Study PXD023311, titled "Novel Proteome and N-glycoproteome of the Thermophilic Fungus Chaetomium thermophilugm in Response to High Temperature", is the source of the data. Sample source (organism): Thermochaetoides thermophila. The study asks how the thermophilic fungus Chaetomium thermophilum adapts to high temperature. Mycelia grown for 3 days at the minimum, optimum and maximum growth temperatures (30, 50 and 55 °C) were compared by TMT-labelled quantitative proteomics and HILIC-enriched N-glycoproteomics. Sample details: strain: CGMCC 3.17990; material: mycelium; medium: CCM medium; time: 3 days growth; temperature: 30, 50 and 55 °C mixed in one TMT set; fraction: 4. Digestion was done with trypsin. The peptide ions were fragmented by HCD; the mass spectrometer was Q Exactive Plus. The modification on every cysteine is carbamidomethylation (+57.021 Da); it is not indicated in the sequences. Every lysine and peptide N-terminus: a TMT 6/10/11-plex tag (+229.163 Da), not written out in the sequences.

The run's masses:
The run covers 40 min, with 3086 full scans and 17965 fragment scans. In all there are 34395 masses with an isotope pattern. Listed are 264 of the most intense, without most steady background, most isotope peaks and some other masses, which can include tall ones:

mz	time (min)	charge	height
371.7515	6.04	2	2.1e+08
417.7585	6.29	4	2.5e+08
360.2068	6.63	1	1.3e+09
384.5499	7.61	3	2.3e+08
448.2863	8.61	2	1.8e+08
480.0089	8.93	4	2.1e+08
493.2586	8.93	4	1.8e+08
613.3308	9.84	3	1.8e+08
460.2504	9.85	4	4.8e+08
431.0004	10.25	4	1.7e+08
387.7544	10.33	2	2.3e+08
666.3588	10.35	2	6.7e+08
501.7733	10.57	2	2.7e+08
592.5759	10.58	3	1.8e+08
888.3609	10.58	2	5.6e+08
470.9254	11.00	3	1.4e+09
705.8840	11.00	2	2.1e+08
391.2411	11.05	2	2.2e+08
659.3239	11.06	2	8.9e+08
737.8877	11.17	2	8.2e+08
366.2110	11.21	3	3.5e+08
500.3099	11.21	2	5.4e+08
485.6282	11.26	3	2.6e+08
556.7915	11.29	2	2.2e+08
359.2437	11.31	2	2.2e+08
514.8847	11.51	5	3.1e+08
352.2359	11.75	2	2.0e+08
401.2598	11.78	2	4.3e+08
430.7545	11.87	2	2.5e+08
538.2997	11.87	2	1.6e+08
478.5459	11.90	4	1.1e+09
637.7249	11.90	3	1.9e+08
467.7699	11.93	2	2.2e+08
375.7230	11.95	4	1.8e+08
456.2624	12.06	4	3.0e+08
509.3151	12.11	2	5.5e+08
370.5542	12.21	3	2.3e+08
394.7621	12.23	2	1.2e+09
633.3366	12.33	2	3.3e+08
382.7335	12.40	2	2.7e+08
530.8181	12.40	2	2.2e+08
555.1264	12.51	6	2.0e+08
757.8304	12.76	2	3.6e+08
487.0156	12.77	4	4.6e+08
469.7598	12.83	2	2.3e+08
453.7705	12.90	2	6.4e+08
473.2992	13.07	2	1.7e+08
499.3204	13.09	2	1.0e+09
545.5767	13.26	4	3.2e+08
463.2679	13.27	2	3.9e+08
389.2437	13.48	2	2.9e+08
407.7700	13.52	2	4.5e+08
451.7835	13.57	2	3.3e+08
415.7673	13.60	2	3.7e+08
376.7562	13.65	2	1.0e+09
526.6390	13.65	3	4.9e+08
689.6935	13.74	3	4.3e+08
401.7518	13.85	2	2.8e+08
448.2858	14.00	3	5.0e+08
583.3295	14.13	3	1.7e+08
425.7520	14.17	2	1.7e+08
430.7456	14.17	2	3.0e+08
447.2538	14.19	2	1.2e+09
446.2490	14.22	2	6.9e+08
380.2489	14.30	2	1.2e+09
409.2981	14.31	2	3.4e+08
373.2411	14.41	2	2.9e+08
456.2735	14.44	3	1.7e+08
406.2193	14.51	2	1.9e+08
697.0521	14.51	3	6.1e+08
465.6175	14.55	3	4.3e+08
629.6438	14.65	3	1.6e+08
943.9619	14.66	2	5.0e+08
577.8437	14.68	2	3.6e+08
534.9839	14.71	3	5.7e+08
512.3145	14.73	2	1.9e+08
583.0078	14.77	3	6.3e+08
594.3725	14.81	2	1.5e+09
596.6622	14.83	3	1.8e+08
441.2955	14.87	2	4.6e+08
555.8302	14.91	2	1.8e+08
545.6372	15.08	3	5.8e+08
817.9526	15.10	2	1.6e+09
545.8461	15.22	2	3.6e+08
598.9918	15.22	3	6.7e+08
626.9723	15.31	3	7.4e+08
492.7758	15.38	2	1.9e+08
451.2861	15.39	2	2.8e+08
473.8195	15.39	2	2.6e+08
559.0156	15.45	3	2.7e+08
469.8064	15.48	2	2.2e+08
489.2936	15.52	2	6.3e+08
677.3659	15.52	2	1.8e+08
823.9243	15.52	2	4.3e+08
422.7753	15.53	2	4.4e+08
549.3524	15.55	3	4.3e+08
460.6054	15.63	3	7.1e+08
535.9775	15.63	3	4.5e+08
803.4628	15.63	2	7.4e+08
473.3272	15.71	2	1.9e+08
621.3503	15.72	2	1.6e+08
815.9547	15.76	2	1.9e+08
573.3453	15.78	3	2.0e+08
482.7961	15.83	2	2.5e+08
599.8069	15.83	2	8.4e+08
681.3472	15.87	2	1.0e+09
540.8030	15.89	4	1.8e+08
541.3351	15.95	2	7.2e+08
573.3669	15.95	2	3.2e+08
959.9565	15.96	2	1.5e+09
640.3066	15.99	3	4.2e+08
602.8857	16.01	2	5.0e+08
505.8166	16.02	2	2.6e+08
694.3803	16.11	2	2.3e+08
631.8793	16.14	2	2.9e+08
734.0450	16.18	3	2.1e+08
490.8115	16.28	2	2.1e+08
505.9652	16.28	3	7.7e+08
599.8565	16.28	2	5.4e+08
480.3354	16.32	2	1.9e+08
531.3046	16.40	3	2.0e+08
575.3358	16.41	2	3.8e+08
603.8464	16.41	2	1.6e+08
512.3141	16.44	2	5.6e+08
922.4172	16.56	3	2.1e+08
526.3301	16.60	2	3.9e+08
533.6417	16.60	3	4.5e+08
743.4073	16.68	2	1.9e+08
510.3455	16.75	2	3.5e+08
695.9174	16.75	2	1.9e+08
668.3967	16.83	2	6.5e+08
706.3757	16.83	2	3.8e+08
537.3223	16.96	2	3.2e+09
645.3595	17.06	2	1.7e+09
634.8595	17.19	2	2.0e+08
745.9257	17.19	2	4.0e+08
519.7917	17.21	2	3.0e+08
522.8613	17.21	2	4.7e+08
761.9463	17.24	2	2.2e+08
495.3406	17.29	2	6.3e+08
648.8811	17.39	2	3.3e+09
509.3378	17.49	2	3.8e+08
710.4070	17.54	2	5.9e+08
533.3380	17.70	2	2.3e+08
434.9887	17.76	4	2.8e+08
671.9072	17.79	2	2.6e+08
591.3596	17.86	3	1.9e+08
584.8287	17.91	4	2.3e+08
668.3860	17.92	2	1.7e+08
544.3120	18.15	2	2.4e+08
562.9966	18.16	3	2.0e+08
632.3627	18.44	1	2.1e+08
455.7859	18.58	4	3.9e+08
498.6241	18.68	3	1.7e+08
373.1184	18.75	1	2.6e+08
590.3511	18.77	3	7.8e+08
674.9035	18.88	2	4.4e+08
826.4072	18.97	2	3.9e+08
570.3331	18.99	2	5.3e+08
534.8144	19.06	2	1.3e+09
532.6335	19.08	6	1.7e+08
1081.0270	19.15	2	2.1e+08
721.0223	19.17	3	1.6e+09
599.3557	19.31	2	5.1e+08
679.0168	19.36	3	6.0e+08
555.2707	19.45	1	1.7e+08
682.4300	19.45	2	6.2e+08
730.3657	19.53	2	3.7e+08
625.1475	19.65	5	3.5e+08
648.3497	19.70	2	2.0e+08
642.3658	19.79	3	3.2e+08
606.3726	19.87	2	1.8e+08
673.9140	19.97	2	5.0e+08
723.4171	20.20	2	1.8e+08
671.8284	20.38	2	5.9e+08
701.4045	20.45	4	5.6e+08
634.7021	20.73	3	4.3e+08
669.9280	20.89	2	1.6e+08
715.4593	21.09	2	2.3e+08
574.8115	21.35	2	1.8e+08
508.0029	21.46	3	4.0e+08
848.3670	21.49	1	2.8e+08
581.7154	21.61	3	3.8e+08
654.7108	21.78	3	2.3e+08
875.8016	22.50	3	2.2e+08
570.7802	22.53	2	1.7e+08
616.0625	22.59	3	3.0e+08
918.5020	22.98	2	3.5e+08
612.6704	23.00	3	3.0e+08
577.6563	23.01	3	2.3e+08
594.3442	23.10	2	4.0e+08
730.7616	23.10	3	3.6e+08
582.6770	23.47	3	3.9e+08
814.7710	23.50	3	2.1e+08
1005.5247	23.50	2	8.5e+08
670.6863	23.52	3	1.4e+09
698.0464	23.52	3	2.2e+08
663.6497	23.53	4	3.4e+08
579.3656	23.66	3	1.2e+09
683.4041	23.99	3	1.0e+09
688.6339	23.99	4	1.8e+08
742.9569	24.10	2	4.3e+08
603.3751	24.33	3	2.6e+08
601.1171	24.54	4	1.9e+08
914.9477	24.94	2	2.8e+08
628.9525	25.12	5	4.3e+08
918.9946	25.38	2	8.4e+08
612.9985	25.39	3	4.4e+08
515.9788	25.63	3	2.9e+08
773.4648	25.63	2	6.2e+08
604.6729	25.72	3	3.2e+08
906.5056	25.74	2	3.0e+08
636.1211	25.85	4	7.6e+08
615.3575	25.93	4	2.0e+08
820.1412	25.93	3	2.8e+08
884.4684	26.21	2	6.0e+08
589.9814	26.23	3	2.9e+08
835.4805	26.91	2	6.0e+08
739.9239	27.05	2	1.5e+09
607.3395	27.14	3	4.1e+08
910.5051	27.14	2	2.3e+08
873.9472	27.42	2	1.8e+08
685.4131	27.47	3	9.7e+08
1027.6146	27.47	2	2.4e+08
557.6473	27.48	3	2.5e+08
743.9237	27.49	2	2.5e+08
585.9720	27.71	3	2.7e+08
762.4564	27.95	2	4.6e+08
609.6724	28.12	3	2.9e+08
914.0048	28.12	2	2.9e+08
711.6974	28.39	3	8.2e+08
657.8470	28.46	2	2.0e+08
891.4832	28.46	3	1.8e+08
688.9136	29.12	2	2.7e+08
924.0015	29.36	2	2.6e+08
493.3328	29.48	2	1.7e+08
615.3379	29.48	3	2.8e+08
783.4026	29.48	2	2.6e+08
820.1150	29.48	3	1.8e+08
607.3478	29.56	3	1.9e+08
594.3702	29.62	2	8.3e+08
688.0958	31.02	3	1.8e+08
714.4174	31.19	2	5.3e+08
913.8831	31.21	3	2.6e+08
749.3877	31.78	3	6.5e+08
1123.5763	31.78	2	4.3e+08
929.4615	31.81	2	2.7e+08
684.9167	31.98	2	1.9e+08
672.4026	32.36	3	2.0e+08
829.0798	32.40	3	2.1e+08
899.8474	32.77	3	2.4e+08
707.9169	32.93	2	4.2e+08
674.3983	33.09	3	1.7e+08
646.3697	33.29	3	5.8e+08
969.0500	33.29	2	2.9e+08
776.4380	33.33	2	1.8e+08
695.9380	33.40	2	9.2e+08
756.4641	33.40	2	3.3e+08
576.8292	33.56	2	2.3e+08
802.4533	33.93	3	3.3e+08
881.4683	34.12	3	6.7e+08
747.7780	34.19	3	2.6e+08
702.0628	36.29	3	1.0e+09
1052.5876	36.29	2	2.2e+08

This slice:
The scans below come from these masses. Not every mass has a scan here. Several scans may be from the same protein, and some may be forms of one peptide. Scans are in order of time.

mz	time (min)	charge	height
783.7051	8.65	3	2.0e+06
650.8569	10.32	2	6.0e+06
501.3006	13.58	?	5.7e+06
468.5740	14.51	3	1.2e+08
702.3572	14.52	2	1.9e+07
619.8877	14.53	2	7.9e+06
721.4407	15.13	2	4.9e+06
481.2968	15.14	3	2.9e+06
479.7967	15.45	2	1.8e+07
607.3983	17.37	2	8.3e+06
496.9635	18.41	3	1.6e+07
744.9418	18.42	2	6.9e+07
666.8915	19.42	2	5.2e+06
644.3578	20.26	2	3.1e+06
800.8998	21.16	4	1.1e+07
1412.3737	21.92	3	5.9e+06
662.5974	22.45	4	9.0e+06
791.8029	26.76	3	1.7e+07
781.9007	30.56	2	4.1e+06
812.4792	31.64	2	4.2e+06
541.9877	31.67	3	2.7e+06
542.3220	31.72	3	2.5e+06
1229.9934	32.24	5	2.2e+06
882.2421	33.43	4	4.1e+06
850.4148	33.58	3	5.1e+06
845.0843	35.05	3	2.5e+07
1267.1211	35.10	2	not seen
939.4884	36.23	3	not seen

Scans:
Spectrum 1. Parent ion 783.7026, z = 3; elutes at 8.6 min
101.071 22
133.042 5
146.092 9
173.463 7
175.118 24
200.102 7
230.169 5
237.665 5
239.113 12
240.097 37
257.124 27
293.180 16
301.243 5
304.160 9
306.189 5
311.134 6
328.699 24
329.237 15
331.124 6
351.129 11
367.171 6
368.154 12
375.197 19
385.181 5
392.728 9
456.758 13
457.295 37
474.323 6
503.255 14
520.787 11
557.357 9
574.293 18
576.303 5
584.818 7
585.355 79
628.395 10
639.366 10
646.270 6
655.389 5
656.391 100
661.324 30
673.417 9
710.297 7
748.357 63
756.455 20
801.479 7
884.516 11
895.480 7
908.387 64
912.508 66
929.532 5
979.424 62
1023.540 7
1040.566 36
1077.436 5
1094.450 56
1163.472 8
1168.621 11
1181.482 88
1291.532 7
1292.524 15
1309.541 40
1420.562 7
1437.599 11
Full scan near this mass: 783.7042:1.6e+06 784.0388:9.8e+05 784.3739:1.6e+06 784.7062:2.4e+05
Interpreted peaks:
175.12 y1 +R
304.16 y2 +E
375.20 y3 +A
503.26 y4 +Q
574.29 y5 +A
661.32 y6 +S
748.36 y7 +S
908.39 y8 +C
979.42 y9 +A
1094.45 y10 +D
1181.48 y11 +S
1309.54 y12 +Q
1437.60 y13 +Q
329.24 b1 +V
457.30 b2 +Q
585.36 b3 +Q
656.39 b4 +A
912.51 b6 +QQ
1040.57 b7 +Q
1168.62 b8 +Q
1163.47 y11-H2O
1291.53 y12-H2O
1292.52 y12-NH3
646.27 y12-H2O²⁺
1420.56 y13-NH3
710.30 y13-H2O²⁺
639.37 b4-NH3
895.48 b6-NH3
1023.54 b7-NH3
301.24 a1
557.36 a3
628.40 a4
884.52 a6
200.10 internal QA
257.12 internal QQ
331.12 internal QSD
385.18 internal QQQ
101.07 imm Q
133.04 imm C(cam)
230.17 whole tag
Ranking:
1. VQQAQQQQSDACSSAQAER, 99%

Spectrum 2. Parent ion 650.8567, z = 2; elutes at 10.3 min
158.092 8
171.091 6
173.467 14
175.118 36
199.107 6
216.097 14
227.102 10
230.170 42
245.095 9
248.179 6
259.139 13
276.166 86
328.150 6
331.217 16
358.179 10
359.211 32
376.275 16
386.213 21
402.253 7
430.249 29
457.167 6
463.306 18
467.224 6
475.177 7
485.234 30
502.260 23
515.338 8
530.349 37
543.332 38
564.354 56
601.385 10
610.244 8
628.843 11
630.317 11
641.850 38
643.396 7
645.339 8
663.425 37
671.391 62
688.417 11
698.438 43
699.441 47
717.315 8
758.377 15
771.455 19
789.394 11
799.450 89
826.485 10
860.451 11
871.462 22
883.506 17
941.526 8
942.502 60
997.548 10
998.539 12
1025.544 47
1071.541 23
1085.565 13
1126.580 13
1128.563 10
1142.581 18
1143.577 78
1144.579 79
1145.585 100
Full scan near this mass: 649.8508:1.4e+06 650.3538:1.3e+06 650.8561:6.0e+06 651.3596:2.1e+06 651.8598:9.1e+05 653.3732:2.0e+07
Interpreted peaks:
175.12 y1 +R
276.17 y2 +T
502.26 y4 +PE
630.32 y5 +Q
758.38 y6 +Q
871.46 y7 +L
942.50 y8 +A
359.21 b1 +E
430.25 b2 +A
543.33 b3 +L
671.39 b4 +Q
799.45 b5 +Q
1025.54 b7 +PE
158.09 y1-NH3
259.14 y2-NH3
485.23 y4-NH3
331.22 a1
402.25 a2
515.34 a3
643.40 a4
771.46 a5
997.55 a7
641.85 p-H2O²⁺
199.11 internal PE-CO
227.10 internal PE
328.15 internal PET
230.17 whole tag
Ranking:
1. EALQQPETR, 99%

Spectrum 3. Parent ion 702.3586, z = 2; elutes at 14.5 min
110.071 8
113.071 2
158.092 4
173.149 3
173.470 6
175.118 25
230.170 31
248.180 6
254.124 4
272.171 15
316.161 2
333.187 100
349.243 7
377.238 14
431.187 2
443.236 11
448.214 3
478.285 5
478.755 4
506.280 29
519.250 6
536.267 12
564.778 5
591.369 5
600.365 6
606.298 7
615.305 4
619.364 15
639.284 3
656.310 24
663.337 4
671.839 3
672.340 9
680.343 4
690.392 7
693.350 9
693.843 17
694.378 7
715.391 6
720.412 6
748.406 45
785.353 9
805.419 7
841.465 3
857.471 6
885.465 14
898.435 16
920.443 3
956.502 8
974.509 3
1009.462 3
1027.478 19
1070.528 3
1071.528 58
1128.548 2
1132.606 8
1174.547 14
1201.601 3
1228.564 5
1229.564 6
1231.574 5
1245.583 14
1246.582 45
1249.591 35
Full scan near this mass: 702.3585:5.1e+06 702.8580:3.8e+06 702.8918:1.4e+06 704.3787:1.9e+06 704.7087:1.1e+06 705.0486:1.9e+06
Interpreted peaks:
175.12 y1 +R
333.19 y3 +GT
448.21 y4 +D
519.25 y5 +A
656.31 y6 +H
785.35 y7 +E
898.44 y8 +I
1027.48 y9 +E
377.24 b1 +F
506.28 b2 +E
619.36 b3 +I
748.41 b4 +E
885.47 b5 +H
443.24 b5²⁺
956.50 b6 +A
478.76 b6²⁺
1071.53 b7 +D
536.27 b7²⁺
1128.55 b8 +G
564.78 b8²⁺
615.31 b9²⁺ +T
158.09 y1-NH3
316.16 y3-NH3
431.19 y4-NH3
639.28 y6-NH3
1009.46 y9-H2O
606.30 b9-H2O²⁺
349.24 a1
478.29 a2
591.37 a3
720.41 a4
857.47 a5
693.35 p-H2O²⁺
693.84 p-NH3²⁺
110.07 imm H
230.17 whole tag
Ranking:
1. FEIEHADGTR, 99%

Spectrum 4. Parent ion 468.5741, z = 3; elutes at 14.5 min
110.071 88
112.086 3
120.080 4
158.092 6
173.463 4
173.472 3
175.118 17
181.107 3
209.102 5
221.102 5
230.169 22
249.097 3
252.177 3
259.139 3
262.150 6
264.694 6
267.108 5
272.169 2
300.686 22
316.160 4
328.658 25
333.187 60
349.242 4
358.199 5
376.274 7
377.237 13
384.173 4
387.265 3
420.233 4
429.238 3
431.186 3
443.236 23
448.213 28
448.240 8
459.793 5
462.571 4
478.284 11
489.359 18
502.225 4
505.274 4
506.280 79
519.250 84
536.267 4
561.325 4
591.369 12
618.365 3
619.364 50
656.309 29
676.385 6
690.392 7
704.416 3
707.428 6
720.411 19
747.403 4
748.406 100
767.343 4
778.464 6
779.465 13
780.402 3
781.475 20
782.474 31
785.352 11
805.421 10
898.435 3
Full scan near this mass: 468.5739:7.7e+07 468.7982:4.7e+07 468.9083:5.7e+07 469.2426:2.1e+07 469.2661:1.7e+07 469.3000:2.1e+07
The same neutral mass as scan 3, at another charge and at about the same time. The peaks in common include that scan's b7²⁺, y1, y3, y4, y5, y6, y7 and y8.
Interpreted peaks:
175.12 y1 +R
333.19 y3 +GT
448.21 y4 +D
519.25 y5 +A
656.31 y6 +H
328.66 y6²⁺
785.35 y7 +E
898.44 y8 +I
377.24 b1 +F
506.28 b2 +E
619.36 b3 +I
748.41 b4 +E
443.24 b5²⁺ +H
536.27 b7²⁺ +AD
158.09 y1-NH3
259.14 y2-NH3
316.16 y3-NH3
431.19 y4-NH3
502.23 y5-NH3
767.34 y7-H2O
384.17 y7-H2O²⁺
349.24 a1
478.28 a2
591.37 a3
720.41 a4
462.57 p-H2O³⁺
181.11 internal HA-CO
209.10 internal HA
249.10 internal EH-H2O
267.11 internal EH
110.07 imm H
112.09 imm R-NH3
120.08 imm F
230.17 whole tag
Ranking:
1. FEIEHADGTR, 99%

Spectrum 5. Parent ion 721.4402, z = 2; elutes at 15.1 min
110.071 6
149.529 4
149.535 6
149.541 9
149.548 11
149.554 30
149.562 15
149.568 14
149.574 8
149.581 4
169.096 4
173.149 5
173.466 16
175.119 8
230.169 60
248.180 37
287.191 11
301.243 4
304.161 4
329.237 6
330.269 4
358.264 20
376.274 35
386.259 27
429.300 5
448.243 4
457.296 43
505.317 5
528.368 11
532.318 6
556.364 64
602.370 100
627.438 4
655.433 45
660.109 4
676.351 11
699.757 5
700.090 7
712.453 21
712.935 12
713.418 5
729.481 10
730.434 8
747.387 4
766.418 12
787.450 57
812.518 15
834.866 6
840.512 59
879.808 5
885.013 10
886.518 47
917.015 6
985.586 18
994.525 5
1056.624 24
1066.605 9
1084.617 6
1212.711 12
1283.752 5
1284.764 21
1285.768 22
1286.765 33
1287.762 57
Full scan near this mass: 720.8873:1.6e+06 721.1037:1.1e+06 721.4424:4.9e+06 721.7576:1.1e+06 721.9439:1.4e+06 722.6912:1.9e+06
Interpreted peaks:
376.27 y1 +K
505.32 y2 +E
602.37 y3 +P
730.43 y4 +Q
787.45 y5 +G
886.52 y6 +V
985.59 y7 +V
1056.62 y8 +A
287.19 b1 +G
386.26 b2 +V
457.30 b3 +A
556.36 b4 +V
655.43 b5 +V
712.45 b6 +G
840.51 b7 +Q
1066.61 b9 +PE
358.26 a2
429.30 a3
528.37 a4
627.44 a5
812.52 a7
230.17 whole tag
Ranking:
1. GVAVVGQPEK, 99%

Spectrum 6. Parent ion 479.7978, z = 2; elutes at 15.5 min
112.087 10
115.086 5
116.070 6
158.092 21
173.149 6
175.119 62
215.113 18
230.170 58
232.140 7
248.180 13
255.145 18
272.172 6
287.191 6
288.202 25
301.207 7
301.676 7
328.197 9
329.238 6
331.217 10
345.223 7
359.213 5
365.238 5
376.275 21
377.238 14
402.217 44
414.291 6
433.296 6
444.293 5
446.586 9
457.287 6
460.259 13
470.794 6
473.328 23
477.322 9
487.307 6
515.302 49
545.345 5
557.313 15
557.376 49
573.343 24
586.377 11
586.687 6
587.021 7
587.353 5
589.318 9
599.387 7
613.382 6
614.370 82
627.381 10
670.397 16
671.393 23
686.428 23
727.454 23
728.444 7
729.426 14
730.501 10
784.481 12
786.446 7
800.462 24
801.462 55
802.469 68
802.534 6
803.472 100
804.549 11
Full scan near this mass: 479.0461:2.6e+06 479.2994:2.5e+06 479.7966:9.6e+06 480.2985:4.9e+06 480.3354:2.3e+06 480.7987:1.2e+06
Interpreted peaks:
175.12 y1 +R
232.14 y2 +G
345.22 y3 +I
444.29 y4 +V
557.38 y5 +I
287.19 b1 +G
402.22 b2 +D
515.30 b3 +I
614.37 b4 +V
727.45 b5 +I
784.48 b6 +G
158.09 y1-NH3
215.11 y2-NH3
328.20 y3-NH3
487.31 a3
586.38 a4
470.79 p-H2O²⁺
112.09 imm R-NH3
230.17 whole tag
Ranking:
1. GDIVIGR, 90%

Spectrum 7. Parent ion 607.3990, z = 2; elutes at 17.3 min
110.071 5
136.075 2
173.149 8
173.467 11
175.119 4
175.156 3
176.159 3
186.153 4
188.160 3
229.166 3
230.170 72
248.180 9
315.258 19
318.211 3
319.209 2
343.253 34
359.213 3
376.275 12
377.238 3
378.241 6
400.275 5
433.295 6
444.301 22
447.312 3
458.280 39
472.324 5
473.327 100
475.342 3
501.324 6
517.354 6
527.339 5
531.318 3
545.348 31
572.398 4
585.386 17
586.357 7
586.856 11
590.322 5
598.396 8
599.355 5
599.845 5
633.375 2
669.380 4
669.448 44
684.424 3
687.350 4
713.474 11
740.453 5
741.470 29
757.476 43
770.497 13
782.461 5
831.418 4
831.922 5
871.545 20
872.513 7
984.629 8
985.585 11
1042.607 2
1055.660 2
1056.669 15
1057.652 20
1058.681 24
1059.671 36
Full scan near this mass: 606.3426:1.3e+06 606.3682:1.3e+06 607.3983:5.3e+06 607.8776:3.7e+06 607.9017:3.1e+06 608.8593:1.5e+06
Interpreted peaks:
376.28 y1 +K
473.33 y2 +P
572.40 y3 +V
669.45 y4 +P
770.50 y5 +T
871.55 y6 +T
343.25 b1 +L
444.30 b2 +T
545.35 b3 +T
741.47 b5 +PV
377.24 y5-NH3²⁺
527.34 b3-H2O
315.26 a1
517.35 a3
713.47 a5
598.40 p-H2O²⁺
230.17 whole tag
Ranking:
1. LTTPVPK, 99%

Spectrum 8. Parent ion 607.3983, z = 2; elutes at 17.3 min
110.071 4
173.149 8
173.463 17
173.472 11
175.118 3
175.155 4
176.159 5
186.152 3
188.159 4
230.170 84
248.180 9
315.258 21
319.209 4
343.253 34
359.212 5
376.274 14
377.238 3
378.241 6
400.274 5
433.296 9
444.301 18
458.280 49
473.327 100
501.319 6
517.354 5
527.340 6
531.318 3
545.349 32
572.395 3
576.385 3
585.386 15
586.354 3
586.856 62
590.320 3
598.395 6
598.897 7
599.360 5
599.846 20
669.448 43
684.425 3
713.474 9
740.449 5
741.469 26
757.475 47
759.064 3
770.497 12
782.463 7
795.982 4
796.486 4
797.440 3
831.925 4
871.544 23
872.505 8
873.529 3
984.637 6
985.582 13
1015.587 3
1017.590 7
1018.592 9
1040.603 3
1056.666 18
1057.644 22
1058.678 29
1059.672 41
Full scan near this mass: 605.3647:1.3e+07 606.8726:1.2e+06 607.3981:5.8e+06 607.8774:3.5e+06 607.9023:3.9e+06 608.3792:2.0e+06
The same precursor as scan 7 and at about the same time. The peaks in common include scan 7's b3, b5, y1, y2, y3, y4, y5 and y6.
Interpreted peaks:
376.27 y1 +K
473.33 y2 +P
572.40 y3 +V
669.45 y4 +P
770.50 y5 +T
871.54 y6 +T
343.25 b1 +L
444.30 b2 +T
545.35 b3 +T
741.47 b5 +PV
377.24 y5-NH3²⁺
527.34 b3-H2O
315.26 a1
517.35 a3
713.47 a5
598.40 p-H2O²⁺
230.17 whole tag
598.90 p-H2O²⁺+i
Ranking:
1. LTTPVPK, 99%

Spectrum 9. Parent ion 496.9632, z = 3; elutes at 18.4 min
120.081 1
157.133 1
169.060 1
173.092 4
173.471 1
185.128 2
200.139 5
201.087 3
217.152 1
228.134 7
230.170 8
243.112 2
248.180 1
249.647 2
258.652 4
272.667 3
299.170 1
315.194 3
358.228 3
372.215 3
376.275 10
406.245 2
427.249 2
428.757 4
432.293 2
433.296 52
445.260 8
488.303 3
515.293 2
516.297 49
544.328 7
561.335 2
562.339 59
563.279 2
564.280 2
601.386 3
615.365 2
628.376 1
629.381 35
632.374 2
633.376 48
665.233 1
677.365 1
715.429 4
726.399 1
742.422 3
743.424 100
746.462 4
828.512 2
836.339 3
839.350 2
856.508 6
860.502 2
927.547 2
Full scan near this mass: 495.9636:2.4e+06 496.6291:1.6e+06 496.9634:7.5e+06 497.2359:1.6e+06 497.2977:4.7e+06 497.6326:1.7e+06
Interpreted peaks:
376.28 y1 +K
433.30 y2 +G
217.15 y2²⁺
562.34 y3 +E
633.38 y4 +A
746.46 y5 +I
860.50 y6 +N
358.23 b1 +Q
445.26 b2 +S
516.30 b3 +A
629.38 b4 +I
743.42 b5 +N
856.51 b6 +I
927.55 b7 +A
544.33 y3-H2O
272.67 y3-H2O²⁺
615.37 y4-H2O
427.25 b2-H2O
726.40 b5-NH3
488.30 a3
601.39 a4
715.43 a5
828.51 a6
157.13 internal AI-CO
173.09 internal AE-CO
185.13 internal AI
200.14 internal IN-CO
201.09 internal AE
228.13 internal IN
299.17 internal AIN
230.17 whole tag
Ranking:
1. QSAINIAEGK, 99%

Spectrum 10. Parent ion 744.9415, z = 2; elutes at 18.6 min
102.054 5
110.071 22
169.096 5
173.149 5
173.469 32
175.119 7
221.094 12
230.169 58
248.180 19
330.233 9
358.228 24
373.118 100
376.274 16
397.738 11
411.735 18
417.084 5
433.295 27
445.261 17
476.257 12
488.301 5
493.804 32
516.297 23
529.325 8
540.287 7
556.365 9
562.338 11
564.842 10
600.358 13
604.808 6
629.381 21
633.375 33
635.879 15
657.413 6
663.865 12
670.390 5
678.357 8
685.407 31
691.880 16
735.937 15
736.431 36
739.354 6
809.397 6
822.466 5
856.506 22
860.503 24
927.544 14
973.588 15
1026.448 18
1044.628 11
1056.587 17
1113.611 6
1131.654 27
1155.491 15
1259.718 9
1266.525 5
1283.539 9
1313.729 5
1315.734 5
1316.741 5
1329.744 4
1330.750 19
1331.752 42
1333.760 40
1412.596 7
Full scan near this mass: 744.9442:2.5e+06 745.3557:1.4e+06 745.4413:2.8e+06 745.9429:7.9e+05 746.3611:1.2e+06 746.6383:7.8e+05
Same neutral mass as scan 9, at another charge and at about the same time. Shared peaks include that scan's b4, b6, b7, y1, y2, y3, y4 and y6.
Interpreted peaks:
376.27 y1 +K
433.30 y2 +G
562.34 y3 +E
633.38 y4 +A
860.50 y6 +NI
973.59 y7 +I
1044.63 y8 +A
1131.65 y9 +S
358.23 b1 +Q
445.26 b2 +S
516.30 b3 +A
629.38 b4 +I
856.51 b6 +NI
927.54 b7 +A
1056.59 b8 +E
1113.61 b9 +G
330.23 a1
488.30 a3
735.94 p-H2O²⁺
736.43 p-NH3²⁺
102.05 imm E
230.17 whole tag
Ranking:
1. QSAINIAEGK, 99%

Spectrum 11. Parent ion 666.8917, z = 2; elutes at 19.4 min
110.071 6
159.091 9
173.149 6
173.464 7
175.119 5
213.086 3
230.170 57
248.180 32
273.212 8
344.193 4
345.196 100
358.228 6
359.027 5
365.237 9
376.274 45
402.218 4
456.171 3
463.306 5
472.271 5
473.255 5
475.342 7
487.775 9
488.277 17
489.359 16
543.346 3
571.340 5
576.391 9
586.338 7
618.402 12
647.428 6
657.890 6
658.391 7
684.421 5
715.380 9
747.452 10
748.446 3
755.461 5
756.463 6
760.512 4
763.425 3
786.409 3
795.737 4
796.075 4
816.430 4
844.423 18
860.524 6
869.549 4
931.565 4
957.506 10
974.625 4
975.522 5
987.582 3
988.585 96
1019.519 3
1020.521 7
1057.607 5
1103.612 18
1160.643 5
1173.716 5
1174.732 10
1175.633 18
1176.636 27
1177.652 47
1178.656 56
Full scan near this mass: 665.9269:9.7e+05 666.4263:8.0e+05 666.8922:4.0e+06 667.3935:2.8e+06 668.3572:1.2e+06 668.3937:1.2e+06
Interpreted peaks:
376.27 y1 +K
489.36 y2 +L
618.40 y3 +E
860.52 y5 +IE
931.57 y6 +A
988.59 y7 +G
345.20 b1 +D
402.22 b2 +G
473.26 b3 +A
586.34 b4 +I
715.38 b5 +E
844.42 b6 +E
957.51 b7 +L
816.43 a6
657.89 p-H2O²⁺
230.17 whole tag
658.39 p-H2O²⁺+i
Ranking:
1. DGAIEELK, 99%
Likely co-fragmented peptide: QNVIALSK (2+, m/z 665.93): y2 463.31, b2 472.27, b3 571.34, y3 576.39, y4 647.43, b4 684.42, b5 755.46, y5 760.51

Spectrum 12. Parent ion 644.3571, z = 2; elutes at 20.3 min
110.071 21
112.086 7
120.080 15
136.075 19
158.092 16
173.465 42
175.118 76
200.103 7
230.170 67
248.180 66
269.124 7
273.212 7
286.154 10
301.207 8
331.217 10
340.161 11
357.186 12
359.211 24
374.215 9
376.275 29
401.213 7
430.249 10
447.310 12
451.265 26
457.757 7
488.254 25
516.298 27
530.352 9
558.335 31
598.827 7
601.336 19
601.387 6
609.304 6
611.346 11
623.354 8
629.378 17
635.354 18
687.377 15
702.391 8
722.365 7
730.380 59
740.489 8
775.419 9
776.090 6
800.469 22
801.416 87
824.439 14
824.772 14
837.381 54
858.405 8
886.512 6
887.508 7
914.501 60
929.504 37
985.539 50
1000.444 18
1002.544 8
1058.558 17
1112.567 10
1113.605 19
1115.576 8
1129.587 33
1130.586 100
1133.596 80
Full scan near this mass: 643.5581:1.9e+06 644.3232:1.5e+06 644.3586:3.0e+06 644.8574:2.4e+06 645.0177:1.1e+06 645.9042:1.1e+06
Interpreted peaks:
175.12 y1 +R
374.22 y3 +AQ
558.34 y5 +AL
687.38 y6 +E
800.47 y7 +L
929.50 y8 +E
359.21 b1 +E
488.25 b2 +E
601.34 b3 +L
730.38 b4 +E
801.42 b5 +A
914.50 b6 +L
985.54 b7 +A
1113.61 b8 +Q
158.09 y1-NH3
286.15 y2-NH3
357.19 y3-NH3
331.22 a1
886.51 a6
635.35 p-H2O²⁺
200.10 internal AQ
112.09 imm R-NH3
230.17 whole tag
Ranking:
1. EELEALAQR, 99%

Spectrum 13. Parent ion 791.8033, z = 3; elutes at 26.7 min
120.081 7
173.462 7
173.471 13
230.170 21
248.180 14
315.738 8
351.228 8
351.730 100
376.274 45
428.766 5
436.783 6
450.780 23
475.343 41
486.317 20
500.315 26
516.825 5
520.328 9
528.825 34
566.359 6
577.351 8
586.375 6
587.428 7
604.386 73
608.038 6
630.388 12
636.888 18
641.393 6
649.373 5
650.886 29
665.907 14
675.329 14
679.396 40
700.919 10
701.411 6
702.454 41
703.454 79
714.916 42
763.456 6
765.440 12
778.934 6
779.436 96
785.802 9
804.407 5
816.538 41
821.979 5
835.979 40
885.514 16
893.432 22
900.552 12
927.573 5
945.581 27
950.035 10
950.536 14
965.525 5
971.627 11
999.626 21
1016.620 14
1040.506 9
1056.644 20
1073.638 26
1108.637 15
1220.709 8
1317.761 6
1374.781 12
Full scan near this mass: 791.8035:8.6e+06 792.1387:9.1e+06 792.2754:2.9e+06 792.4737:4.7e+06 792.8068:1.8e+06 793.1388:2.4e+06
Interpreted peaks:
376.27 y1 +K
475.34 y2 +V
604.39 y3 +E
703.45 y4 +V
816.54 y5 +L
945.58 y6 +E
1016.62 y7 +A
1073.64 y8 +G
1220.71 y9 +F
1317.76 y10 +P
1374.78 y11 +G
587.43 b1 +K
702.45 b2 +D
351.73 b2²⁺
900.55 b4 +PT
450.78 b4²⁺
999.63 b5 +V
500.32 b5²⁺
1056.64 b6 +G
528.83 b6²⁺
577.35 b7²⁺ +P
650.89 b8²⁺ +F
679.40 b9²⁺ +G
714.92 b10²⁺ +A
779.44 b11²⁺ +E
835.98 b12²⁺ +L
885.51 b13²⁺ +V
950.04 b14²⁺ +E
586.38 y3-H2O
927.57 y6-H2O
971.63 a5
785.80 p-H2O³⁺
120.08 imm F
230.17 whole tag
950.54 b14²⁺+i
Ranking:
1. KDPTVGPFGAELVEVK, 99%

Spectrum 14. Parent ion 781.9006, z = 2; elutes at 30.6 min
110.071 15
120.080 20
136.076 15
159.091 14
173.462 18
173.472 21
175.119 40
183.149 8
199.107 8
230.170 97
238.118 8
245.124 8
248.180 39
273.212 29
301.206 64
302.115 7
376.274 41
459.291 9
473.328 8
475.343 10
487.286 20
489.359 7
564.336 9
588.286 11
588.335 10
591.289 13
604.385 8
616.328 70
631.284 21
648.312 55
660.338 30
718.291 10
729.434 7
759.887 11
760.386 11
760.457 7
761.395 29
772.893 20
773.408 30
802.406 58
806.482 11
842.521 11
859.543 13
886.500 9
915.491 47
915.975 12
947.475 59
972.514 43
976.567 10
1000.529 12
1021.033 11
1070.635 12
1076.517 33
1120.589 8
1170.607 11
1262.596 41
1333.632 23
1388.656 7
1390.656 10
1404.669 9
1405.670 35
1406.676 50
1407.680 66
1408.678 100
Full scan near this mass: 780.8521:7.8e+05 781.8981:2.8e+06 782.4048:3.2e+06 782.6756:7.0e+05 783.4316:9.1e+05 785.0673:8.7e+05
Interpreted peaks:
175.12 y1 +R
591.29 y5
648.31 y6 +G
761.40 y7 +I
947.48 y8 +W
1076.52 y9 +E
1262.60 y10 +W
301.21 b1 +A
487.29 b2 +W
616.33 b3 +E
802.41 b4 +W
915.49 b5 +I
972.51 b6 +G
1170.61 b8 +PT
245.12 y2-NH3
631.28 y6-NH3
273.21 a1
459.29 a2
588.34 a3
772.89 p-H2O²⁺
199.11 internal PT
159.09 imm W
230.17 whole tag
Ranking:
1. AWEWIGPTMSR, 99%

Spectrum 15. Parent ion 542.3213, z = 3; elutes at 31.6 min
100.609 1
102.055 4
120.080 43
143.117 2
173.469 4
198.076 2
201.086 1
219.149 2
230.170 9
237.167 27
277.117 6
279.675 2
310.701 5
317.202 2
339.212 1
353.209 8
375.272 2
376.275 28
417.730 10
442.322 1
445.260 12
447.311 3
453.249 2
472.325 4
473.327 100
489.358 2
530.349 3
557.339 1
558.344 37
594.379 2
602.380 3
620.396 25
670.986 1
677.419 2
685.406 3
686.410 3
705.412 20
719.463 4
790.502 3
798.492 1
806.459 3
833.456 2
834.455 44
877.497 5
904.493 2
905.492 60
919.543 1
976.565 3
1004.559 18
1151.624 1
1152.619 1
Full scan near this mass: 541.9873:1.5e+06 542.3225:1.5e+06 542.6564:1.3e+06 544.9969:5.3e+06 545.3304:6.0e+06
Interpreted peaks:
376.28 y1 +K
473.33 y2 +P
237.17 y2²⁺
620.40 y3 +F
310.70 y3²⁺
719.46 y4 +V
790.50 y5 +A
919.54 y6 +E
317.20 b1 +S
445.26 b2 +Q
558.34 b3 +L
705.41 b4 +F
834.46 b5 +E
905.49 b6 +A
1004.56 b7 +V
1151.62 b8 +F
530.35 a3
677.42 a4
806.46 a5
877.50 a6
976.57 a7
201.09 internal EA
277.12 internal FE
102.06 imm E
120.08 imm F
230.17 whole tag
1152.62 b8+i
Ranking:
1. SQLFEAVFPK isolated at M+1, 99%

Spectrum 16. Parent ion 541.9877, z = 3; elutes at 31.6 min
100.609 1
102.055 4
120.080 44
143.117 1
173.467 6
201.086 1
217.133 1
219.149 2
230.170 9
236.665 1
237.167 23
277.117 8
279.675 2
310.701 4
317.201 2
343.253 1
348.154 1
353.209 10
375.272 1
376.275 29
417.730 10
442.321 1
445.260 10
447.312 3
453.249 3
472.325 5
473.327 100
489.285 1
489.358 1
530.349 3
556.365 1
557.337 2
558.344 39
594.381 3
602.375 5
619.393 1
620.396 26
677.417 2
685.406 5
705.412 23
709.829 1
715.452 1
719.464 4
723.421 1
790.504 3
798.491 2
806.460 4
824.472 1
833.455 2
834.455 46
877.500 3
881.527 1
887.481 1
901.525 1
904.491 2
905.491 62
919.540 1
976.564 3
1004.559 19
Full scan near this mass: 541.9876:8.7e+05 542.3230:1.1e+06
Interpreted peaks:
376.28 y1 +K
473.33 y2 +P
237.17 y2²⁺
620.40 y3 +F
310.70 y3²⁺
719.46 y4 +V
790.50 y5 +A
919.54 y6 +E
317.20 b1 +S
445.26 b2 +Q
558.34 b3 +L
705.41 b4 +F
834.46 b5 +E
905.49 b6 +A
1004.56 b7 +V
901.53 y6-H2O
887.48 b6-H2O
530.35 a3
677.42 a4
806.46 a5
877.50 a6
976.56 a7
201.09 internal EA
277.12 internal FE
348.15 internal FEA
102.06 imm E
120.08 imm F
230.17 whole tag
Ranking:
1. SQLFEAVFPK, 99%

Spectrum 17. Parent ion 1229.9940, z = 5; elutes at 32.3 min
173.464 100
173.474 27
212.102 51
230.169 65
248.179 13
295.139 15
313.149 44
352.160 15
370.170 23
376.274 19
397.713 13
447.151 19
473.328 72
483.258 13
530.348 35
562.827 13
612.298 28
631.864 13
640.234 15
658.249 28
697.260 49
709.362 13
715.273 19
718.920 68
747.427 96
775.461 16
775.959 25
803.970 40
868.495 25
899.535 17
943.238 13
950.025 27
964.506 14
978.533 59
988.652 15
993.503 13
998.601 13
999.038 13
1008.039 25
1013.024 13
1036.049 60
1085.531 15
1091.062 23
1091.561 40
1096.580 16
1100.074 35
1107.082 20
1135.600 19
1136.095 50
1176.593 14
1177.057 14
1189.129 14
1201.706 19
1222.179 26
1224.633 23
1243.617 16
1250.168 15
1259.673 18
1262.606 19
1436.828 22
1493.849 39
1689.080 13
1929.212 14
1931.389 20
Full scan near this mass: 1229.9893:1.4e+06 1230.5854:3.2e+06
Interpreted peaks: nothing assigned
Ranking: unknown

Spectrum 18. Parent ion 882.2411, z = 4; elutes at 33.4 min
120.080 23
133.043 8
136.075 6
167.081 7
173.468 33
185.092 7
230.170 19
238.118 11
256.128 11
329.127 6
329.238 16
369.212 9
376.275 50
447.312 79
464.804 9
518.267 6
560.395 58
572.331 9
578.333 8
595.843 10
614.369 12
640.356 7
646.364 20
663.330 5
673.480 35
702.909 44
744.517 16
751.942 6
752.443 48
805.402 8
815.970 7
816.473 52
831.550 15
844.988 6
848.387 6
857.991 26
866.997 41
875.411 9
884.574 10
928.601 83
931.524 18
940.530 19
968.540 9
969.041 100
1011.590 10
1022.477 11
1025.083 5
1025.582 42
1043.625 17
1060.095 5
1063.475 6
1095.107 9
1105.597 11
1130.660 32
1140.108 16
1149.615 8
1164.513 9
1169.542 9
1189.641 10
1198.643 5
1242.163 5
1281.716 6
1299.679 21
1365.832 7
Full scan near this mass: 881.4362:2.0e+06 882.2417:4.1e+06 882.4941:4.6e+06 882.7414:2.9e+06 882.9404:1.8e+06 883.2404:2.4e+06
Interpreted peaks:
376.28 y1 +K
447.31 y2 +A
560.40 y3 +L
673.48 y4 +L
744.52 y5 +A
831.55 y6 +S
928.60 y7 +P
464.80 y7²⁺
1043.63 y8 +D
1130.66 y9 +S
329.24 b1 +V
595.84 b6²⁺
646.36 b7²⁺ +T
702.91 b8²⁺ +I
752.44 b9²⁺ +V
816.47 b10²⁺ +Q
867.00 b11²⁺ +T
940.53 b12²⁺ +F
969.04 b13²⁺ +G
1025.58 b14²⁺ +L
1105.60 b15²⁺ +C
1198.64 b17²⁺ +SV
1242.16 b18²⁺ +S
1299.68 b19²⁺ +D
857.99 b11-H2O²⁺
931.52 b12-H2O²⁺
1140.11 b16-H2O²⁺
1189.64 b17-H2O²⁺
167.08 internal PS-H2O
185.09 internal PS
238.12 internal PSA-H2O
256.13 internal PSA
369.21 internal PSAL
120.08 imm F
133.04 imm C(cam)
136.08 imm Y
230.17 whole tag
Ranking:
1. VPEKYDTIVQTFGLCSVSDPSALLAK, 99%

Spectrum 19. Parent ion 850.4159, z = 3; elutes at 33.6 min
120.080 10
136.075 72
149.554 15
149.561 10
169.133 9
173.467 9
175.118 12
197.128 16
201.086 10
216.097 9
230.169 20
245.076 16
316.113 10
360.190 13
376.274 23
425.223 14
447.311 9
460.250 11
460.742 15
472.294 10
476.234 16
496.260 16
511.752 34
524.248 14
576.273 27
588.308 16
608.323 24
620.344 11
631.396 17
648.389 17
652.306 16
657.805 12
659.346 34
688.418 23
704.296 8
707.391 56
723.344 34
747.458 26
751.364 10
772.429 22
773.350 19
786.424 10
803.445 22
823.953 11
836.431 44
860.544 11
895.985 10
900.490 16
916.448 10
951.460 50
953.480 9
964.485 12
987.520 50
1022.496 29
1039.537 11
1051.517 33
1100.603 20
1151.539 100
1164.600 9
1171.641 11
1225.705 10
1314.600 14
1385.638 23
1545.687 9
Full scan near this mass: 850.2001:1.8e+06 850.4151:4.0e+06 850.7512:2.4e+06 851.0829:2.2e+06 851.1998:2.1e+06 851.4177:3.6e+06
Interpreted peaks:
175.12 y1 +R
524.25 y4 +TTM[Oxidation]
652.31 y5 +Q
723.34 y6 +A
964.49 y8 +QL
1051.52 y9 +S
1164.60 y10 +I
608.32 b4
707.39 b5 +V
836.43 b6 +E
951.46 b7 +D
1022.50 b8 +A
1151.54 b9 +E
1314.60 b10 +Y
1385.64 b11 +A
460.25 y4-CH4SO
588.31 y5-CH4SO
659.35 y6-CH4SO
772.43 y7-CH4SO
900.49 y8-CH4SO
987.52 y9-CH4SO
1100.60 y10-CH4SO
1171.64 y11-CH4SO
201.09 internal AE
216.10 internal SQ
245.08 internal ED
316.11 internal EDA
136.08 imm Y
230.17 whole tag
Ranking:
1. ASYGVEDAEYAISQLAQTTM[Oxidation]R, 99%

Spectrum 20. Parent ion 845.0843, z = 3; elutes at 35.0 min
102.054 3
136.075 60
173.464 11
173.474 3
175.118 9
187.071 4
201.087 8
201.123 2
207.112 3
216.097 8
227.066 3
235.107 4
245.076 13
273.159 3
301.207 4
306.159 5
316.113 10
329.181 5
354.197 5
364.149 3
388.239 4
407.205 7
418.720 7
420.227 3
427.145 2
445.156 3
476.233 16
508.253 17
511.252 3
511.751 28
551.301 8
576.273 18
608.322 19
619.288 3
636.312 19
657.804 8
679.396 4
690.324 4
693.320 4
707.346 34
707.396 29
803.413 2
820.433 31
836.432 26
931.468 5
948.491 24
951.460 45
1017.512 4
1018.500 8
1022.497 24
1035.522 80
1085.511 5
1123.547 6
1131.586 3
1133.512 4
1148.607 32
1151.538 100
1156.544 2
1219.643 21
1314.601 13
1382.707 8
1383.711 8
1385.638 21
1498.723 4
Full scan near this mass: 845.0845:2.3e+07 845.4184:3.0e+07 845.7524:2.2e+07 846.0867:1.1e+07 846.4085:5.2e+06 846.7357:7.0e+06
Against scan 19, this peptide measures about 15.99 Da lighter. The peaks in common include that scan's b5, b6, b7, b8, b9, b10, b11 and y1. Moved by the same mass: scan 19's y4 to 508.25, y5 to 636.31, y6 to 707.35, y8 to 948.49, y9 to 1035.52.
Interpreted peaks:
175.12 y1 +R
306.16 y2 +M
407.21 y3 +T
508.25 y4 +T
636.31 y5 +Q
707.35 y6 +A
820.43 y7 +L
948.49 y8 +Q
1035.52 y9 +S
1148.61 y10 +I
1219.64 y11 +A
1382.71 y12 +Y
301.21 b1 +A
388.24 b2 +S
551.30 b3 +Y
608.32 b4 +G
707.40 b5 +V
836.43 b6 +E
951.46 b7 +D
1022.50 b8 +A
1151.54 b9 +E
1314.60 b10 +Y
1385.64 b11 +A
1498.72 b12 +I
619.29 y5-NH3
690.32 y6-NH3
803.41 y7-NH3
931.47 y8-NH3
1017.51 y9-H2O
1018.50 y9-NH3
1131.59 y10-NH3
679.40 a5
1123.55 a9
187.07 internal DA
201.09 internal AE
201.12 internal IS
207.11 internal YA-CO
216.10 internal SQ
227.07 internal ED-H2O
235.11 internal YA
245.08 internal ED
316.11 internal EDA
329.18 internal ISQ
364.15 internal AEY
445.16 internal EDAE
102.05 imm E
136.08 imm Y
1383.71 y12+i
Ranking:
1. ASYGVEDAEYAISQLAQTTMR, 99%

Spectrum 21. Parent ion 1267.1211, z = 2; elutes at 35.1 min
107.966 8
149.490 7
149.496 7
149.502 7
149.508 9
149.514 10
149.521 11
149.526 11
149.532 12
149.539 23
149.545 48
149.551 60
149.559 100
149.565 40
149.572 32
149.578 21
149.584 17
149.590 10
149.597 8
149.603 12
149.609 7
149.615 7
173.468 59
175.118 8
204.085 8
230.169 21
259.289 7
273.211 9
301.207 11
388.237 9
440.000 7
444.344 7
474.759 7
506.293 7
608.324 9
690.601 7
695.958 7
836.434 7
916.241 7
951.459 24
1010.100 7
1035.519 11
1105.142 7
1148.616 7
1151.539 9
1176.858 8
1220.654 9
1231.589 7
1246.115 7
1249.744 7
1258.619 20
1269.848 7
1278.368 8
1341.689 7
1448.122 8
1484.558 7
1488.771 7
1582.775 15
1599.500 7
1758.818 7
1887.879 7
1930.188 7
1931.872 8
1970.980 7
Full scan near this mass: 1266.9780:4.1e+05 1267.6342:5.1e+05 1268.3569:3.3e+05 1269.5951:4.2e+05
Same neutral mass as scan 20, in a different charge state and at about the same time. The peaks in common include scan 20's b2, b4, b6, b7, b9, y1, y9 and y10.
Interpreted peaks:
175.12 y1 +R
1035.52 y9
1148.62 y10 +I
1582.78 y14
301.21 b1 +A
388.24 b2 +S
608.32 b4 +YG
836.43 b6 +VE
951.46 b7 +D
1151.54 b9 +AE
273.21 a1
1258.62 p-NH3²⁺
230.17 whole tag
Ranking:
1. ASYGVEDAEYAISQLAQTTMR, 90%

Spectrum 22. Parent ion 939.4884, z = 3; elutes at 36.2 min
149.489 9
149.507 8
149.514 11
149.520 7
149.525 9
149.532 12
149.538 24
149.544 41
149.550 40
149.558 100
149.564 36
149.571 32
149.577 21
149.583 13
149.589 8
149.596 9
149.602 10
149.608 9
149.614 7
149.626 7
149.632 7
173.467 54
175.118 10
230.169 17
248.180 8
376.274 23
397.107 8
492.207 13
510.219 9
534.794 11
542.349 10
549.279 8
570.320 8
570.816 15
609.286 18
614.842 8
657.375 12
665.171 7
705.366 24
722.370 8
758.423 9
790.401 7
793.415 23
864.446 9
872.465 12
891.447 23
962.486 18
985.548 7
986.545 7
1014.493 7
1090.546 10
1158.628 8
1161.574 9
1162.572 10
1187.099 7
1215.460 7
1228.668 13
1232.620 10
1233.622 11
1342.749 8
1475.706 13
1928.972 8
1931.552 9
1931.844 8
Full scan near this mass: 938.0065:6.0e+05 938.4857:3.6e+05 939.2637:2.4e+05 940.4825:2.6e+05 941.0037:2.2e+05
Interpreted peaks:
175.12 y1 +R
549.28 y4 +TCL
705.37 y6 +GV
891.45 y7 +W
962.49 y8 +A
1090.55 y9 +Q
1161.57 y10 +A
1232.62 y11 +A
1475.71 y13 +NE
542.35 b3 +QAL
657.38 b4 +N[Deamidated]
758.42 b5 +T
872.47 b6 +N
985.55 b7 +I
1228.67 b10 +TAA
230.17 whole tag
986.55 b7+i
1162.57 y10+i
1233.62 y11+i
Ranking:
1. QALN[Deamidated]TNITAAINEAAQAWGVTCLR, 98%

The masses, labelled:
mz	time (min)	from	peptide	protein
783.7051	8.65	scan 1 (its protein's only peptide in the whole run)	VQQAQQQQSDACSSAQAER	Putative sequence-specific DNA binding protein (G0RZJ5) (rests on one peptide)
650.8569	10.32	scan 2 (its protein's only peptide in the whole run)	EALQQPETR	Probable vacuolar protein sorting-associated protein 16 homolog (G0S6M7) (rests on one peptide)
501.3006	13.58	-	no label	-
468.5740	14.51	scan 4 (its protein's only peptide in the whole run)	FEIEHADGTR	Saccharopine dehydrogenase [NADP(+), L-glutamate-forming] (G0SGC1) (rests on one peptide)
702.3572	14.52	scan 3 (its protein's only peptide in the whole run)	FEIEHADGTR	Saccharopine dehydrogenase [NADP(+), L-glutamate-forming] (G0SGC1) (rests on one peptide)
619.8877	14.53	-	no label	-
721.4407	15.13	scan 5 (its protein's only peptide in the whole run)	GVAVVGQPEK	Methyltransferase domain-containing protein (G0S9S5) (rests on one peptide)
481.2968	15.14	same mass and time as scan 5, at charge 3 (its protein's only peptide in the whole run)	GVAVVGQPEK	Methyltransferase domain-containing protein (G0S9S5) (rests on one peptide)
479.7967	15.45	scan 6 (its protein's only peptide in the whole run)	GDIVIGR	Mitochondrial import inner membrane translocase subunit TIM54 (G0S6N2) (rests on one peptide)
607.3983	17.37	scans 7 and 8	LTTPVPK	LEM-like domain-containing protein (G0SET8)
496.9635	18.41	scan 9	QSAINIAEGK	Prohibitin-like protein (G0SAB8)
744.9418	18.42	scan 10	QSAINIAEGK	Prohibitin-like protein (G0SAB8)
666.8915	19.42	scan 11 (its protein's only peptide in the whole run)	DGAIEELK	Anaphase-promoting complex-like protein (G0S389) (rests on one peptide)
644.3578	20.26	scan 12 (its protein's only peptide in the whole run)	EELEALAQR	Acetyl-CoA synthetase-like protein (G0S0P6) (rests on one peptide)
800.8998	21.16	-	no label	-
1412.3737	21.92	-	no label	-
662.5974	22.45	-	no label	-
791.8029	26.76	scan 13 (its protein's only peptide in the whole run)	KDPTVGPFGAELVEVK	Dolichyl-diphosphooligosaccharide--protein glycosyltransferase subunit 1 (G0SCG8) (rests on one peptide)
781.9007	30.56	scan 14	AWEWIGPTMSR	LEM-like domain-containing protein (G0SET8)
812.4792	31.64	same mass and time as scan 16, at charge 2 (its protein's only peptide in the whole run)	SQLFEAVFPK	Genetic interactor of prohibitins 3, mitochondrial (G0S041) (rests on one peptide)
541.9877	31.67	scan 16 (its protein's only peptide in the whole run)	SQLFEAVFPK	Genetic interactor of prohibitins 3, mitochondrial (G0S041) (rests on one peptide)
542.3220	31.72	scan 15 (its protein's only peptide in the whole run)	SQLFEAVFPK isolated at M+1	Genetic interactor of prohibitins 3, mitochondrial (G0S041) (rests on one peptide)
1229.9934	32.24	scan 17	no label	-
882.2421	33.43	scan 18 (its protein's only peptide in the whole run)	VPEKYDTIVQTFGLCSVSDPSALLAK	Methyltransferase-like protein (G0SAM8) (rests on one peptide)
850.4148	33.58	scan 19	ASYGVEDAEYAISQLAQTTM[Oxidation]R	Prohibitin-like protein (G0SAB8)
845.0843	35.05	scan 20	ASYGVEDAEYAISQLAQTTMR	Prohibitin-like protein (G0SAB8)
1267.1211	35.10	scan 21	ASYGVEDAEYAISQLAQTTMR	Prohibitin-like protein (G0SAB8)
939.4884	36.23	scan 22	QALN[Deamidated]TNITAAINEAAQAWGVTCLR	Prohibitin-like protein (G0SAB8)

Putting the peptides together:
- Scans 7, 8 and 14: 2 peptides of LEM-like domain-containing protein (CTHT_0059670, G0SET8, Chaetomium thermophilum). These scans cover residues 173-179 and 705-715 of its 766 residues.
- Scans 9, 10, 19, 20, 21 and 22: 3 peptides of Prohibitin-like protein (CTHT_0041710, G0SAB8, Chaetomium thermophilum). These scans cover residues 167-187, 203-226 and 264-273 of its 421 residues.